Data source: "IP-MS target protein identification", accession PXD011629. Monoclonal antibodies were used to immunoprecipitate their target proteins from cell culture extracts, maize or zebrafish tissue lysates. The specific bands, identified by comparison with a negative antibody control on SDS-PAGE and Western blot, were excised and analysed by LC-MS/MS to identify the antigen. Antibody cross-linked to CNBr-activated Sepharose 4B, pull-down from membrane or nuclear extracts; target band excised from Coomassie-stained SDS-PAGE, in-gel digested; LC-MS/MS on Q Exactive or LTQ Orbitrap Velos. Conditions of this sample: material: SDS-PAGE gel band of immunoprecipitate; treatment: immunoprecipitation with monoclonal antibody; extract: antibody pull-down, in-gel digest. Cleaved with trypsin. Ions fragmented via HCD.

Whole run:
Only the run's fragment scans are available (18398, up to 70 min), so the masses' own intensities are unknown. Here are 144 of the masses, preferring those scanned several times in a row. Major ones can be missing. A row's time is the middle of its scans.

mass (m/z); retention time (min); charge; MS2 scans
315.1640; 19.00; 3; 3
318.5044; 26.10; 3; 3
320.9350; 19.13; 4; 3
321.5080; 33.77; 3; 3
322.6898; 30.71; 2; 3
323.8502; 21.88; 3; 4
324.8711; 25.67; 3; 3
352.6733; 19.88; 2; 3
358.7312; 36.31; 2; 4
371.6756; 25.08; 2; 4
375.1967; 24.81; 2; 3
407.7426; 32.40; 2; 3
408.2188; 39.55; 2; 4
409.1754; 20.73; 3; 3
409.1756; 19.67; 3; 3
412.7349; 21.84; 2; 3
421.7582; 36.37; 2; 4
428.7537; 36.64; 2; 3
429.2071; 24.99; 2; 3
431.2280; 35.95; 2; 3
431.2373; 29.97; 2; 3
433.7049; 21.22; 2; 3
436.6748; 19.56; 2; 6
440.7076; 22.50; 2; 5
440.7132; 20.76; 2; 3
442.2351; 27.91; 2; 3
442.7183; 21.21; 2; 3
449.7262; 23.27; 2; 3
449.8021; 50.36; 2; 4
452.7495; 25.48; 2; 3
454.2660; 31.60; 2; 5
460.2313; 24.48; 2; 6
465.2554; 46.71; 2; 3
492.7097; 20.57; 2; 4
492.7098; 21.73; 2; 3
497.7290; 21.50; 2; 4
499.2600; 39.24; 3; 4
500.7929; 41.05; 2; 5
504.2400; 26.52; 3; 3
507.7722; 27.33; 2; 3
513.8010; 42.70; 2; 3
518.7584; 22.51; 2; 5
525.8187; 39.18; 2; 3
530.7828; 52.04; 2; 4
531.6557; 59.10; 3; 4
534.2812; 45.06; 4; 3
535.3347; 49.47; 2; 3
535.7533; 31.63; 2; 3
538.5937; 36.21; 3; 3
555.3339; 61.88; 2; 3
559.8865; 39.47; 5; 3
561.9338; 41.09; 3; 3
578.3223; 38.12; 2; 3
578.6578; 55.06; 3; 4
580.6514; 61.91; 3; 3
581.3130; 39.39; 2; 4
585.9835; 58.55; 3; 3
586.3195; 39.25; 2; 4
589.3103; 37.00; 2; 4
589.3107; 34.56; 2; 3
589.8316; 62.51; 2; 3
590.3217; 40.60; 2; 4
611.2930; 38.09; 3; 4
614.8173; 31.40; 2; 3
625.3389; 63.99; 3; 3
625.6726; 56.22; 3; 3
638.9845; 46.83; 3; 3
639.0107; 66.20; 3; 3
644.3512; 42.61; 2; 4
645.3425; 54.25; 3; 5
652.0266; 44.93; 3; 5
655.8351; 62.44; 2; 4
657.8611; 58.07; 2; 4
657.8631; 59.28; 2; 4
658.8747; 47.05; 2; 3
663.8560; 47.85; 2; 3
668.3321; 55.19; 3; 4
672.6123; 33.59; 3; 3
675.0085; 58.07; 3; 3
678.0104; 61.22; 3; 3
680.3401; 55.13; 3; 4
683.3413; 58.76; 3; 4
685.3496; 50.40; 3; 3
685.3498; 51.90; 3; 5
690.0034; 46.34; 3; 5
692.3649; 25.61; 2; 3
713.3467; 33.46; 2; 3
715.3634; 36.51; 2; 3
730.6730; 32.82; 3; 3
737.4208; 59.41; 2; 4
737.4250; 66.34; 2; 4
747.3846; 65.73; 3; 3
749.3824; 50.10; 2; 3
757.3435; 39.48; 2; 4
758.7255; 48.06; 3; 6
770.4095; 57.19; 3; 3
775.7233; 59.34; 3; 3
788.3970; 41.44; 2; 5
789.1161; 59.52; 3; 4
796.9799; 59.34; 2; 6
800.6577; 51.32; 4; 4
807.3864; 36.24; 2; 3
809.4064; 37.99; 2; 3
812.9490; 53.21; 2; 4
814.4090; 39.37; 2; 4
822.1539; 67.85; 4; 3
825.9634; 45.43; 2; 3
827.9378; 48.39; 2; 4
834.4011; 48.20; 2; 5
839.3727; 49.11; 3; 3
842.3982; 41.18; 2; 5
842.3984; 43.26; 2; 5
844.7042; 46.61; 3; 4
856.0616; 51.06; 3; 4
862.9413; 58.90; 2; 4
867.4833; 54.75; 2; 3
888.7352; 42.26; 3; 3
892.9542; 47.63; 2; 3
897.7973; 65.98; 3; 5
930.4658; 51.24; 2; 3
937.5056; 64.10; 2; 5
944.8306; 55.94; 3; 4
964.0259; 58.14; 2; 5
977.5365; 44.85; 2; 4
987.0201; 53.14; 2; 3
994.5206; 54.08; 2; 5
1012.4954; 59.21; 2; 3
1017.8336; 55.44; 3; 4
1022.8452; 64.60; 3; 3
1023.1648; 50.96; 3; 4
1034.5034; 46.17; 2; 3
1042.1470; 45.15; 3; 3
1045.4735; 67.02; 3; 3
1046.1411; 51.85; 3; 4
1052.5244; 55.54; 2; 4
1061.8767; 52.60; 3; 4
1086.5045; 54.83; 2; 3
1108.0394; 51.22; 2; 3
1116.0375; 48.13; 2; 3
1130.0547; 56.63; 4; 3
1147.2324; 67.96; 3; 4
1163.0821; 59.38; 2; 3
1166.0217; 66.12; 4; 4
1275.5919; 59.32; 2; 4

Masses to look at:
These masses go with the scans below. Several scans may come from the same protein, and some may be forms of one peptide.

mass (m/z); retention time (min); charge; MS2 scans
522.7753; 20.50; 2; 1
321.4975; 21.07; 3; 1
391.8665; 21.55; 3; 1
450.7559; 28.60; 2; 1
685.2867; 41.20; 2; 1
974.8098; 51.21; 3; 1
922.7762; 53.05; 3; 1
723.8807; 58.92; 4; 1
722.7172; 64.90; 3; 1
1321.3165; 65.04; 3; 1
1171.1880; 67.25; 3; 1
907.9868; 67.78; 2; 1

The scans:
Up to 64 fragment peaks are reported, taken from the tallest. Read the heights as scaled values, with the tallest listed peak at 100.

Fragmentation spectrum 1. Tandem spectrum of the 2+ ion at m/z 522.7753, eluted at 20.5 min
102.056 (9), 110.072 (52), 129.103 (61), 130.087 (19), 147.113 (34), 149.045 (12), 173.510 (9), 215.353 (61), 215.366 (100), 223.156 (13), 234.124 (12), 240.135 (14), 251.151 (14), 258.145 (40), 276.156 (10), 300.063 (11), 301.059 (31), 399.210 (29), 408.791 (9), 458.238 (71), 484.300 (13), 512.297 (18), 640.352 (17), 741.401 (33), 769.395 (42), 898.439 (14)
Assignments: 129.103 = y1-H2O+; 769.395 = b6+; 258.145 = y2-H2O+; 147.113 = y1+; 741.401 = a6+; 399.210 = b3+; 130.087 = y1-NH3+; 512.297 = b4+; 640.352 = b5+; 898.439 = b7+; 484.300 = a4+; 276.156 = y2+; 102.056 = immonium E
Hits:
1) RQNLQEEK, 0.99
Source protein: FAS-associated factor 2 (FAF2, Q96CS3, Homo sapiens)

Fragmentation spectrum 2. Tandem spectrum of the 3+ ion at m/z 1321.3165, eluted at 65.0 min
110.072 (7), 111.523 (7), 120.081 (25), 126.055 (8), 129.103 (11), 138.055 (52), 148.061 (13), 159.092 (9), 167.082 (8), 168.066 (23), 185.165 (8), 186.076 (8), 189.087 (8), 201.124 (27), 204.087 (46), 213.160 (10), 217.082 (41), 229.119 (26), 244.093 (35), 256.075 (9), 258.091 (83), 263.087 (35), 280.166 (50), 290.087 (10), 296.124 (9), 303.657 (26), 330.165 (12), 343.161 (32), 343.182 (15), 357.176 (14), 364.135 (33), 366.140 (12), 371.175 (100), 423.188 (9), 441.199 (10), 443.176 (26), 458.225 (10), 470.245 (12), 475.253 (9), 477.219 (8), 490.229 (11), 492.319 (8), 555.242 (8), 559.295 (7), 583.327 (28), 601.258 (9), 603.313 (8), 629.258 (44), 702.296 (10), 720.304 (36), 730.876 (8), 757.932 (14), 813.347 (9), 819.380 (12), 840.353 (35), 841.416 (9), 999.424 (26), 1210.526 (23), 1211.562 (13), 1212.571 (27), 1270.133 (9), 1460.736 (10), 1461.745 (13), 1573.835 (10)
Assignments: 371.175 = internal-LPC(cam); 629.258 = internal-PSEEW; 720.304 = y6+; 263.087 = y2+; 364.135 = y3+; 343.161 = internal-VQD; 583.327 = b5+; 443.176 = internal-PSEE; 120.081 = immonium F; 357.176 = internal-QDL; 148.061 = y1+; 470.245 = b4+; 819.380 = y7+; 330.165 = internal-TEV; 490.229 = internal-FVQD; 702.296 = y6-H2O+; 458.225 = internal-QDLT; 213.160 = b2+; 1270.133 = y23++; 159.092 = immonium W; 477.219 = y4+; 185.165 = a2+; 110.072 = immonium H
Hits:
1) VLPC(cam)IPSEEWPNPPTLQEAGLSHTEVLFVQDLTDE isolated at M+1, 0.90
Source protein: FAS-associated factor 2 (FAF2, Q96CS3, Homo sapiens)

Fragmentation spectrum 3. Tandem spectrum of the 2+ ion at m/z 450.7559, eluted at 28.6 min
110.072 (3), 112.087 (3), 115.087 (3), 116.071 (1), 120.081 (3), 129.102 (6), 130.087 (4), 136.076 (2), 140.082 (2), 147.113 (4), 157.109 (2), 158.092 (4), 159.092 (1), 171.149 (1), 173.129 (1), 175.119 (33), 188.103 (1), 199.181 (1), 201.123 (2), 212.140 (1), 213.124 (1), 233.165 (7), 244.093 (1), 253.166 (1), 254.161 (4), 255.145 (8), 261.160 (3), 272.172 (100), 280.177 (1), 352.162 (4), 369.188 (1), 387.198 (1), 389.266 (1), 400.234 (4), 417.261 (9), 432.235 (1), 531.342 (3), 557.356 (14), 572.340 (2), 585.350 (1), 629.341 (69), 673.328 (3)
Assignments: 272.172 = y2+; 629.341 = b5+; 175.119 = y1+; 417.261 = b3+; 255.145 = y2-NH3+; 233.165 = a2+; 254.161 = y2-H2O+; 158.092 = y1-NH3+; 400.234 = b3-NH3+; 120.081 = immonium F; 261.160 = b2+; 112.087 = immonium R-NH3; 157.109 = y1-H2O+; 387.198 = y3+; 389.266 = a3+; 369.188 = y3-H2O+
Hits:
1) FIRPDPR, 0.95
Source protein: FAS-associated factor 2 (FAF2, Q96CS3, Homo sapiens)

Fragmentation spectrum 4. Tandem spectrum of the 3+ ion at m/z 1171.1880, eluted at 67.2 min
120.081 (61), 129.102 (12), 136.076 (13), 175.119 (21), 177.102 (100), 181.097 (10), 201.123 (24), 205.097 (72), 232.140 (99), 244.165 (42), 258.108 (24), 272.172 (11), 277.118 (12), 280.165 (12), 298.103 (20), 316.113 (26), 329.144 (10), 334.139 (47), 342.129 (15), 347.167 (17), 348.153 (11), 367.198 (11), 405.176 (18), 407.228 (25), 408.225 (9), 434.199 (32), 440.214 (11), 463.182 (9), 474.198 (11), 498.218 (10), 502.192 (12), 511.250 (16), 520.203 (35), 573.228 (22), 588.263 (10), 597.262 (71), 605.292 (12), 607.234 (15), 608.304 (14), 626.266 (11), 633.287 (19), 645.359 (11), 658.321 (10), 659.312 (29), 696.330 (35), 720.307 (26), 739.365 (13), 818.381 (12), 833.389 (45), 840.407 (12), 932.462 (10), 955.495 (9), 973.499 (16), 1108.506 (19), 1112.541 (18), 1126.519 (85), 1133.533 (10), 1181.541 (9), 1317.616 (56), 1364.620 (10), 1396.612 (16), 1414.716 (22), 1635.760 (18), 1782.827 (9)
Assignments: 177.102 = a2+; 232.140 = y2+; 205.097 = b2+; 597.262 = y5+; 120.081 = immonium F; 1317.616 = y12+; 334.139 = b3+; 833.389 = y7+; 696.330 = y6+; 520.203 = b5+; 434.199 = y4+; 659.312 = y12++; 316.113 = internal-EAD; 201.123 = internal-IS; 175.119 = y1+; 298.103 = internal-EAD-H2O; 633.287 = b6+; 405.176 = b4+; 1635.760 = y16+; 347.167 = y3+; 1396.612 = y25++; 342.129 = internal-PED; 136.076 = immonium Y; 502.192 = b5-H2O+; 277.118 = internal-FE; 605.292 = a6+; 818.381 = y16++; 348.153 = internal-FEA; 932.462 = y8+; 1364.620 = y25-CH4SO++; 1133.533 = y10+; 1782.827 = y17+; 463.182 = internal-FEAD
Hits:
1) GFEADISPEDLFNM(ox)FFGGGFPSSNVHVYSN(deam)GR, 0.98
Source protein: DnaJ homolog subfamily B member 12 (DNAJB12, Q9NXW2, Homo sapiens)

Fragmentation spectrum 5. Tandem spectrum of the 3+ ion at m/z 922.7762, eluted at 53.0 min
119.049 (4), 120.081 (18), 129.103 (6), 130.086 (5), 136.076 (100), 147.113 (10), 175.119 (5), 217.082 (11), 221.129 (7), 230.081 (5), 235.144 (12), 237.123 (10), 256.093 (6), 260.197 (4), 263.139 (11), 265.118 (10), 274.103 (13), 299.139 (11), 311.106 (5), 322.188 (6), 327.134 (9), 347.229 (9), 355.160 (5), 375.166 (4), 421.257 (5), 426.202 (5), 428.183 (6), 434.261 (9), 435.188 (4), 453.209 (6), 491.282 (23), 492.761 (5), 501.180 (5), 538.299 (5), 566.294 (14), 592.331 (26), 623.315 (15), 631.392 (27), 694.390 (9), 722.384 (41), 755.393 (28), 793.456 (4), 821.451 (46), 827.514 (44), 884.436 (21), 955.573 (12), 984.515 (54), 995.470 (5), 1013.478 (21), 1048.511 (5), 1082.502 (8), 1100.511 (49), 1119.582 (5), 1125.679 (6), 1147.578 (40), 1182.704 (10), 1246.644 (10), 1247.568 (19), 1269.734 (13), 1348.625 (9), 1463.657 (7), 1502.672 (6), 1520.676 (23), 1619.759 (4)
Assignments: 136.076 = immonium Y; 984.515 = b9+; 1100.511 = y10+; 821.451 = b8+; 722.384 = b7+; 1147.578 = b10+; 755.393 = y7+; 592.331 = y6+; 1520.676 = y14+; 491.282 = y5+; 884.436 = y8+; 1013.478 = y9+; 120.081 = immonium F; 623.315 = b6+; 566.294 = b5+; 274.103 = internal-GDT; 235.144 = internal-VY-CO; 263.139 = internal-VY; 299.139 = internal-YY-CO; 217.082 = internal-TD; 1246.644 = b11+; 147.113 = y1+; 434.261 = y4+; 694.390 = a7+; 1348.625 = y12+; 347.229 = y3+; 327.134 = internal-YY; 1082.502 = y10-H2O+; 1463.657 = y13+; 453.209 = b4+; 1502.672 = y14-H2O+; 256.093 = internal-GDT-H2O; 129.103 = y1-H2O+; 995.470 = y9-H2O+; 492.761 = b9++; 130.086 = y1-NH3+; 1119.582 = a10+; 426.202 = internal-VYY; 538.299 = a5+; 793.456 = a8+; 260.197 = y2+; 435.188 = internal-YVGD
Hits:
1) VTDHLGVVYYVGDTFSEEYTGSSLK, 0.99
Source protein: DnaJ homolog subfamily B member 12 (DNAJB12, Q9NXW2, Homo sapiens)
Likely also present: TYYM(ox)SGGLQPVPIVFR (2+, m/z 922.47): 175.119 = y1+; 265.118 = b2+; 322.188 = y2+; 421.257 = y3+; 428.183 = b3+; 631.392 = y5+; 827.514 = y7+; 955.573 = y8+; 1125.679 = y10+; 1182.704 = y11+; 1269.734 = y12+

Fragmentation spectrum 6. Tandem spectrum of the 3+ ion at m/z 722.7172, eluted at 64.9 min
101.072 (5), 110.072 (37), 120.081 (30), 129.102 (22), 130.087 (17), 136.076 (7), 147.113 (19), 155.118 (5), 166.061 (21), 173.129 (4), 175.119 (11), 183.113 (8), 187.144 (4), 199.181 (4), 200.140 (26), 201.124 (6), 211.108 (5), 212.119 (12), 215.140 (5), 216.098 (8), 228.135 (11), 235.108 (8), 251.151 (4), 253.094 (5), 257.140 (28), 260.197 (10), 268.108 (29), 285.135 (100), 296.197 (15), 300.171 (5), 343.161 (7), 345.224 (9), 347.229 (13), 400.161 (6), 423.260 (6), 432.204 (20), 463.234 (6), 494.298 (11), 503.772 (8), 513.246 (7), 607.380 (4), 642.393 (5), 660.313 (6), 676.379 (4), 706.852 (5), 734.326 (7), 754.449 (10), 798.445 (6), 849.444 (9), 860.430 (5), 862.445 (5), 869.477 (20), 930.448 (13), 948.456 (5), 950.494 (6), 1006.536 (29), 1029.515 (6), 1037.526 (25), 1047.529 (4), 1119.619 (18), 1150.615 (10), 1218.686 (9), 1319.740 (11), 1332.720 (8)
Assignments: 285.135 = b2+; 110.072 = immonium H; 120.081 = immonium F; 1006.536 = y8+; 257.140 = a2+; 129.102 = y1-H2O+; 432.204 = b3+; 869.477 = y7+; 147.113 = y1+; 1119.619 = y9+; 130.087 = y1-NH3+; 930.448 = b8-H2O+; 347.229 = y3+; 1319.740 = y11+; 494.298 = y4+; 754.449 = y6+; 260.197 = y2+; 1218.686 = y10+; 216.098 = internal-SQ; 235.108 = internal-FS; 183.113 = internal-SL-H2O; 503.772 = y8++; 513.246 = internal-IHDF; 734.326 = b6+; 1029.515 = b9-H2O+; 400.161 = internal-HDF; 201.124 = internal-SL; 948.456 = b8+; 706.852 = b12++; 101.072 = immonium Q; 215.140 = internal-LT; 253.094 = internal-HD; 1047.529 = b9+; 173.129 = internal-SL-CO; 251.151 = internal-IH; 607.380 = y5+; 187.144 = internal-LT-CO
Hits:
1) FHFSQSLTVIHDFLFSLK, 0.99
Source protein: FAS-associated factor 2 (FAF2, Q96CS3, Homo sapiens)

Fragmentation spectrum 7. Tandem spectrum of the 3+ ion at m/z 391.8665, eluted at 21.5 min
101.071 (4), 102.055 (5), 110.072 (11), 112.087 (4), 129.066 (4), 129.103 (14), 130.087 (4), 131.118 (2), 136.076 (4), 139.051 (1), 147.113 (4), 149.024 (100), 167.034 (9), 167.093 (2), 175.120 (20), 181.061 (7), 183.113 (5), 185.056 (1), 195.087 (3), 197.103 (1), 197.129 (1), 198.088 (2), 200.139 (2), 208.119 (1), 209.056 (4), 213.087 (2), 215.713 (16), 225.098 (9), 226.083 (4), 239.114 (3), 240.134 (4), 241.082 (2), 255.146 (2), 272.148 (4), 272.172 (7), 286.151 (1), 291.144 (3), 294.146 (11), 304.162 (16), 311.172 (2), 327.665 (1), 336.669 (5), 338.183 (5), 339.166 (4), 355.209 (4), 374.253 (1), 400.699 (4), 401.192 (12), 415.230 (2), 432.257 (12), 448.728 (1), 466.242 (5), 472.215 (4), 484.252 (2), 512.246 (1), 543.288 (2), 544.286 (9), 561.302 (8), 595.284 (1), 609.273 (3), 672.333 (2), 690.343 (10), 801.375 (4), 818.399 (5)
Assignments: 175.120 = y1+; 304.162 = y2+; 432.257 = y3+; 401.192 = y6-NH3++; 690.343 = y5+; 225.098 = b2-H2O+; 561.302 = y4+; 336.669 = y5-H2O++; 466.242 = y7++; 102.055 = immonium E; 818.399 = y6+; 338.183 = b3-H2O+; 339.166 = b3-NH3+; 400.699 = y6-H2O++; 272.148 = y4-H2O++; 226.083 = b2-NH3+; 801.375 = y6-NH3+; 101.071 = a1+; 112.087 = immonium R-NH3; 543.288 = y4-H2O+; 415.230 = y3-NH3+; 672.333 = y5-H2O+; 484.252 = b4+; 208.119 = y3-NH3++; 286.151 = y2-H2O+; 595.284 = b5-H2O+
Hits:
1) QNLQEEKER, 0.99
Source protein: FAS-associated factor 2 (FAF2, Q96CS3, Homo sapiens)

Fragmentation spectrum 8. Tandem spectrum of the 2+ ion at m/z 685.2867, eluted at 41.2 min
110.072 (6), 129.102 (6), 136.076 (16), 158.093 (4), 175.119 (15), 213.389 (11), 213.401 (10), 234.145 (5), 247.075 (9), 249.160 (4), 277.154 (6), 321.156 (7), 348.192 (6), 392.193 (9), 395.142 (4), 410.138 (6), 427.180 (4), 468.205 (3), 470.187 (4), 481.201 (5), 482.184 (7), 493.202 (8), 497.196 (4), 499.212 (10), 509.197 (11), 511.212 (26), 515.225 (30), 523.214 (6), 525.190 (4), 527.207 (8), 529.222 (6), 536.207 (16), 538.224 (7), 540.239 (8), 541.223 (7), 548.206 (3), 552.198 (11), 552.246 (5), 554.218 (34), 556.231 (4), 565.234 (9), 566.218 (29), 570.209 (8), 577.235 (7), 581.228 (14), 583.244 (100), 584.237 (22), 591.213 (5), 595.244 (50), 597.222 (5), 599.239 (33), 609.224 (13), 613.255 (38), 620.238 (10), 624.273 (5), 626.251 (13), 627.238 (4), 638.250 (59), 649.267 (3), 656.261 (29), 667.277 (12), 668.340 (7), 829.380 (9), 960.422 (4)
Assignments: no ion series assigned
Hits: unknown

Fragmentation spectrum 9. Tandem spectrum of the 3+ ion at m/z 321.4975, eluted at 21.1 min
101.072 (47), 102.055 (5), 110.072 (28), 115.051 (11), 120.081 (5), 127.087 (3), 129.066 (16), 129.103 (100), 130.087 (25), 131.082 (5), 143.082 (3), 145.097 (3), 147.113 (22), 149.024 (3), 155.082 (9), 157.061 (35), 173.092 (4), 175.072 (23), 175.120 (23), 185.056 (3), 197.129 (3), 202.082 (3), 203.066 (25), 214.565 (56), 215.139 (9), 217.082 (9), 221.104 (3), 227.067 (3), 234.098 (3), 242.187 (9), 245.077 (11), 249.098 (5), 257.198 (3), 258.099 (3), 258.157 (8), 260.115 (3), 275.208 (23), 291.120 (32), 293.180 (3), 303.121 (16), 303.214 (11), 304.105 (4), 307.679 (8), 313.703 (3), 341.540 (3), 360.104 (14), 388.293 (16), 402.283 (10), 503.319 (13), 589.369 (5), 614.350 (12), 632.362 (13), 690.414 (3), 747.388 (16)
Assignments: 129.103 = y1-H2O+; 101.072 = a2+; 130.087 = y1-NH3+; 275.208 = y2+; 147.113 = y1+; 388.293 = y3+; 747.388 = y6+; 129.066 = b2+; 360.104 = internal-DED; 632.362 = y5+; 503.319 = y4+; 614.350 = y5-H2O+; 307.679 = y5-H2O++; 102.055 = immonium E; 257.198 = y2-H2O+
Hits:
1) GASDEDLKK, 0.99
Source protein: DnaJ homolog subfamily B member 12 (DNAJB12, Q9NXW2, Homo sapiens) (or a close relative)

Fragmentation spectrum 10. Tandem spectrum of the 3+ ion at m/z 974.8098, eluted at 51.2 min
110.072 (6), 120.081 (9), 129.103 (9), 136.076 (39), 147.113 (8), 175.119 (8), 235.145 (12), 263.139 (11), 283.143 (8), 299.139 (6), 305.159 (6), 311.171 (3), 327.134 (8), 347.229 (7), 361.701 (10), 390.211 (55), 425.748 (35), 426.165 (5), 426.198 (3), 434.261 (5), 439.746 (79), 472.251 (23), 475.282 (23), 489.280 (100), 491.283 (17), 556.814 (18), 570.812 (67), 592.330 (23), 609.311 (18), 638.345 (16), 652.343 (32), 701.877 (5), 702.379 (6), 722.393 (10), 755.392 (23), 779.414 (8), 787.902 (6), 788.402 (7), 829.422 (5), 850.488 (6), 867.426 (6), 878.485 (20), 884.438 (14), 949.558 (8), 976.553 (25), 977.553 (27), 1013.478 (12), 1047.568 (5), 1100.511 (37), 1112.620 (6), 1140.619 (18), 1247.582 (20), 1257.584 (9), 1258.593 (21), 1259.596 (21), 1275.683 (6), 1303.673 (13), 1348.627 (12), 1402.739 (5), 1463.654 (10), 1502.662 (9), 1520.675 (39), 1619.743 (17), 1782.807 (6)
Compared with scan 5, this peptide measures about 156.10 Da heavier. The peaks in common include scan 5's y6+, y7+, y8+, y9+, y10+, y12+, y13+ and y14+. Moved by the same mass: that scan's b4+ to 609.311 (b5+ here), b5+ to 722.393 (b6+ here), b6+ to 779.414 (b7+ here), b7+ to 878.485 (b8+ here), b8+ to 977.553 (b9+ here).
Assignments: 489.280 = b9++; 439.746 = b8++; 570.812 = b10++; 390.211 = b7++; 1520.675 = y14+; 136.076 = immonium Y; 1100.511 = y10+; 652.343 = b11++; 977.553 = b9+; 472.251 = b4+; 755.392 = y7+; 592.330 = y6+; 1247.582 = y11+; 878.485 = b8+; 1140.619 = b10+; 609.311 = b5+; 1619.743 = y15+; 491.283 = y5+; 884.438 = y8+; 1303.673 = b11+; 1013.478 = y9+; 1348.627 = y12+; 235.145 = internal-VY-CO; 263.139 = internal-VY; 722.393 = b6+; 1463.654 = y13+; 361.701 = b6++; 129.103 = y1-H2O+; 120.081 = b2-NH3++; 1502.662 = y14-H2O+; 147.113 = y1+; 949.558 = a9+; 779.414 = b7+; 327.134 = internal-YY; 347.229 = y3+; 788.402 = b14++ isotope; 850.488 = a8+; 1275.683 = a11+; 787.902 = b14++; 305.159 = b5++; 299.139 = internal-YY-CO; 1782.807 = y16+; 110.072 = immonium H; 702.379 = b12++ isotope; 1112.620 = a10+; 434.261 = y4+; 1402.739 = b12+; 701.877 = b12++; 829.422 = b15-H2O++
Hits:
1) RVTDHLGVVYYVGDTFSEEYTGSSLK, 0.99
Source protein: DnaJ homolog subfamily B member 12 (DNAJB12, Q9NXW2, Homo sapiens)

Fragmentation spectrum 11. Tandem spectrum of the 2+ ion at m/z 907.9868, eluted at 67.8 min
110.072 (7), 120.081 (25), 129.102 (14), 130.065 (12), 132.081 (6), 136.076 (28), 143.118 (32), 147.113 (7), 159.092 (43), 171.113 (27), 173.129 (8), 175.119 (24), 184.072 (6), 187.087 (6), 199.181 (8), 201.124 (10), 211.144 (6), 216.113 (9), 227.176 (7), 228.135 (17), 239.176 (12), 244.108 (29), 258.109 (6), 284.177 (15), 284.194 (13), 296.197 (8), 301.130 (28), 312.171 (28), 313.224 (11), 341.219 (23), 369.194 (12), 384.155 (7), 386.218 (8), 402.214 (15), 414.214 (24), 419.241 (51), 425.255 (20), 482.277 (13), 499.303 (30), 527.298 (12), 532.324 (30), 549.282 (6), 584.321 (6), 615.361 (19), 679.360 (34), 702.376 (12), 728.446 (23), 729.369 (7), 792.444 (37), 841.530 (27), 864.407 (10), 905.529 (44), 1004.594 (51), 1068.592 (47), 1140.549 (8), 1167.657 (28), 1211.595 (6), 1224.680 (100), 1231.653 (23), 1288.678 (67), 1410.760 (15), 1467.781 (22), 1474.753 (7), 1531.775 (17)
Assignments: 1224.680 = y10-CH4SO+; 1288.678 = y10+; 1004.594 = y8-CH4SO+; 419.241 = y3+; 1068.592 = y8+; 905.529 = y7+; 159.092 = immonium W; 792.444 = y6+; 679.360 = y5+; 143.118 = a2+; 532.324 = y4+; 499.303 = a5+; 244.108 = internal-GW; 136.076 = immonium Y; 1167.657 = y9-CH4SO+; 301.130 = internal-GWG; 171.113 = b2+; 841.530 = y7-CH4SO+; 120.081 = immonium F; 414.214 = internal-LGWG; 175.119 = y1+; 341.219 = b4+; 728.446 = y6-CH4SO+; 1231.653 = y9+; 1467.781 = y12-CH4SO+; 615.361 = y5-CH4SO+; 1531.775 = y12+; 1410.760 = y11-CH4SO+; 402.214 = y3-NH3+; 284.194 = b3+; 527.298 = b5+; 313.224 = a4+; 216.113 = internal-GW-CO; 199.181 = internal-LL-CO; 227.176 = internal-LL; 729.369 = b7-H2O+; 384.155 = internal-GYY; 1474.753 = y11+; 584.321 = b6+; 211.144 = internal-LP
Hits:
1) GLLGWGYYLIM(ox)LPFR, 0.99
Source protein: FAS-associated factor 2 (FAF2, Q96CS3, Homo sapiens)

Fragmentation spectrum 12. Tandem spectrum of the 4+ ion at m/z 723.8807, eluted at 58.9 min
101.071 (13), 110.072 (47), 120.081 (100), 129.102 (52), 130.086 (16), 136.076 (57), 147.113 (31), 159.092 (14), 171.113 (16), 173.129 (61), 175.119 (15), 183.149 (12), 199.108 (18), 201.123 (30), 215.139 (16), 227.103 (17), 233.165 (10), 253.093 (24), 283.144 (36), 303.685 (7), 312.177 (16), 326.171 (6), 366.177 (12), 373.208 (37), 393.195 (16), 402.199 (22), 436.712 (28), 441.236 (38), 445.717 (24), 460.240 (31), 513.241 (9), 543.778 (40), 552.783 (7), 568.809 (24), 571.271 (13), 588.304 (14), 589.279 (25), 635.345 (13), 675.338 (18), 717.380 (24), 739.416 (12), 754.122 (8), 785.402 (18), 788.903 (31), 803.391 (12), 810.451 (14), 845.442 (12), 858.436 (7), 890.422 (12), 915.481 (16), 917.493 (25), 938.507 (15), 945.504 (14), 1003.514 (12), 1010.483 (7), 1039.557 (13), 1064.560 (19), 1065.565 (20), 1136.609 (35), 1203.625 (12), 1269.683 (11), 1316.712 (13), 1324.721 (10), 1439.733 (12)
Assignments: 120.081 = immonium F; 173.129 = internal-SL-CO; 129.102 = y1-H2O+; 110.072 = immonium H; 543.778 = b9-H2O++; 441.236 = b3+; 373.208 = y3+; 788.903 = y13++; 147.113 = y1+; 460.240 = y4+; 201.123 = internal-SL; 436.712 = b7-H2O++; 589.279 = y5+; 917.493 = y8+; 445.717 = b7++; 253.093 = internal-HD; 717.380 = y6+; 402.199 = b6++; 1065.565 = y9+ isotope; 1064.560 = y9+; 675.338 = b5+; 199.108 = internal-PE-CO; 227.103 = internal-PE; 130.086 = y1-NH3+; 215.139 = internal-LT; 393.195 = b6-H2O++; 588.304 = b4+; 945.504 = y16++; 1316.712 = b11+; 101.071 = immonium Q; 1003.514 = b8+; 1439.733 = y12+; 1203.625 = b10+; 803.391 = b6+; 890.422 = b7+; 845.442 = y14++; 366.177 = internal-IHD; 1324.721 = y11+; 552.783 = b9++; 858.436 = b14++
Hits:
1) RFHFSQSLTVIHDFLFSLKESPEK, 0.99
Source protein: FAS-associated factor 2 (FAF2, Q96CS3, Homo sapiens)

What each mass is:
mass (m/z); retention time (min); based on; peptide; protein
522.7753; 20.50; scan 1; RQNLQEEK; FAF2
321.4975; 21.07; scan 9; GASDEDLKK; DNAJB12 (or a close relative)
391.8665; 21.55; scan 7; QNLQEEKER; FAF2
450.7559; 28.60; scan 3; FIRPDPR; FAF2
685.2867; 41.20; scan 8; no label; -
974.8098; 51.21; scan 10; RVTDHLGVVYYVGDTFSEEYTGSSLK; DNAJB12
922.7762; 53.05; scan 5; VTDHLGVVYYVGDTFSEEYTGSSLK; DNAJB12
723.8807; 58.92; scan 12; RFHFSQSLTVIHDFLFSLKESPEK; FAF2
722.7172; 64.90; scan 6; FHFSQSLTVIHDFLFSLK; FAF2
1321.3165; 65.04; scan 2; VLPC(cam)IPSEEWPNPPTLQEAGLSHTEVLFVQDLTDE isolated at M+1; FAF2
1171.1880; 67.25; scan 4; GFEADISPEDLFNM(ox)FFGGGFPSSNVHVYSN(deam)GR; DNAJB12
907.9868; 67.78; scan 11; GLLGWGYYLIM(ox)LPFR; FAF2

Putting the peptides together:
- Scans 1, 2, 3, 6, 7, 11 and 12: 7 peptides of FAS-associated factor 2 (FAF2, Q96CS3, Homo sapiens). These scans cover residues 90-104, 120-126, 336-345, 377-400 and 411-445 of its 445 residues.
- Scans 4, 5, 9 and 10: 4 peptides of DnaJ homolog subfamily B member 12 (DNAJB12, Q9NXW2, Homo sapiens). These scans cover residues 120-128, 193-224 and 286-311 of its 375 residues. 1 of the peptides could also come from a close relative.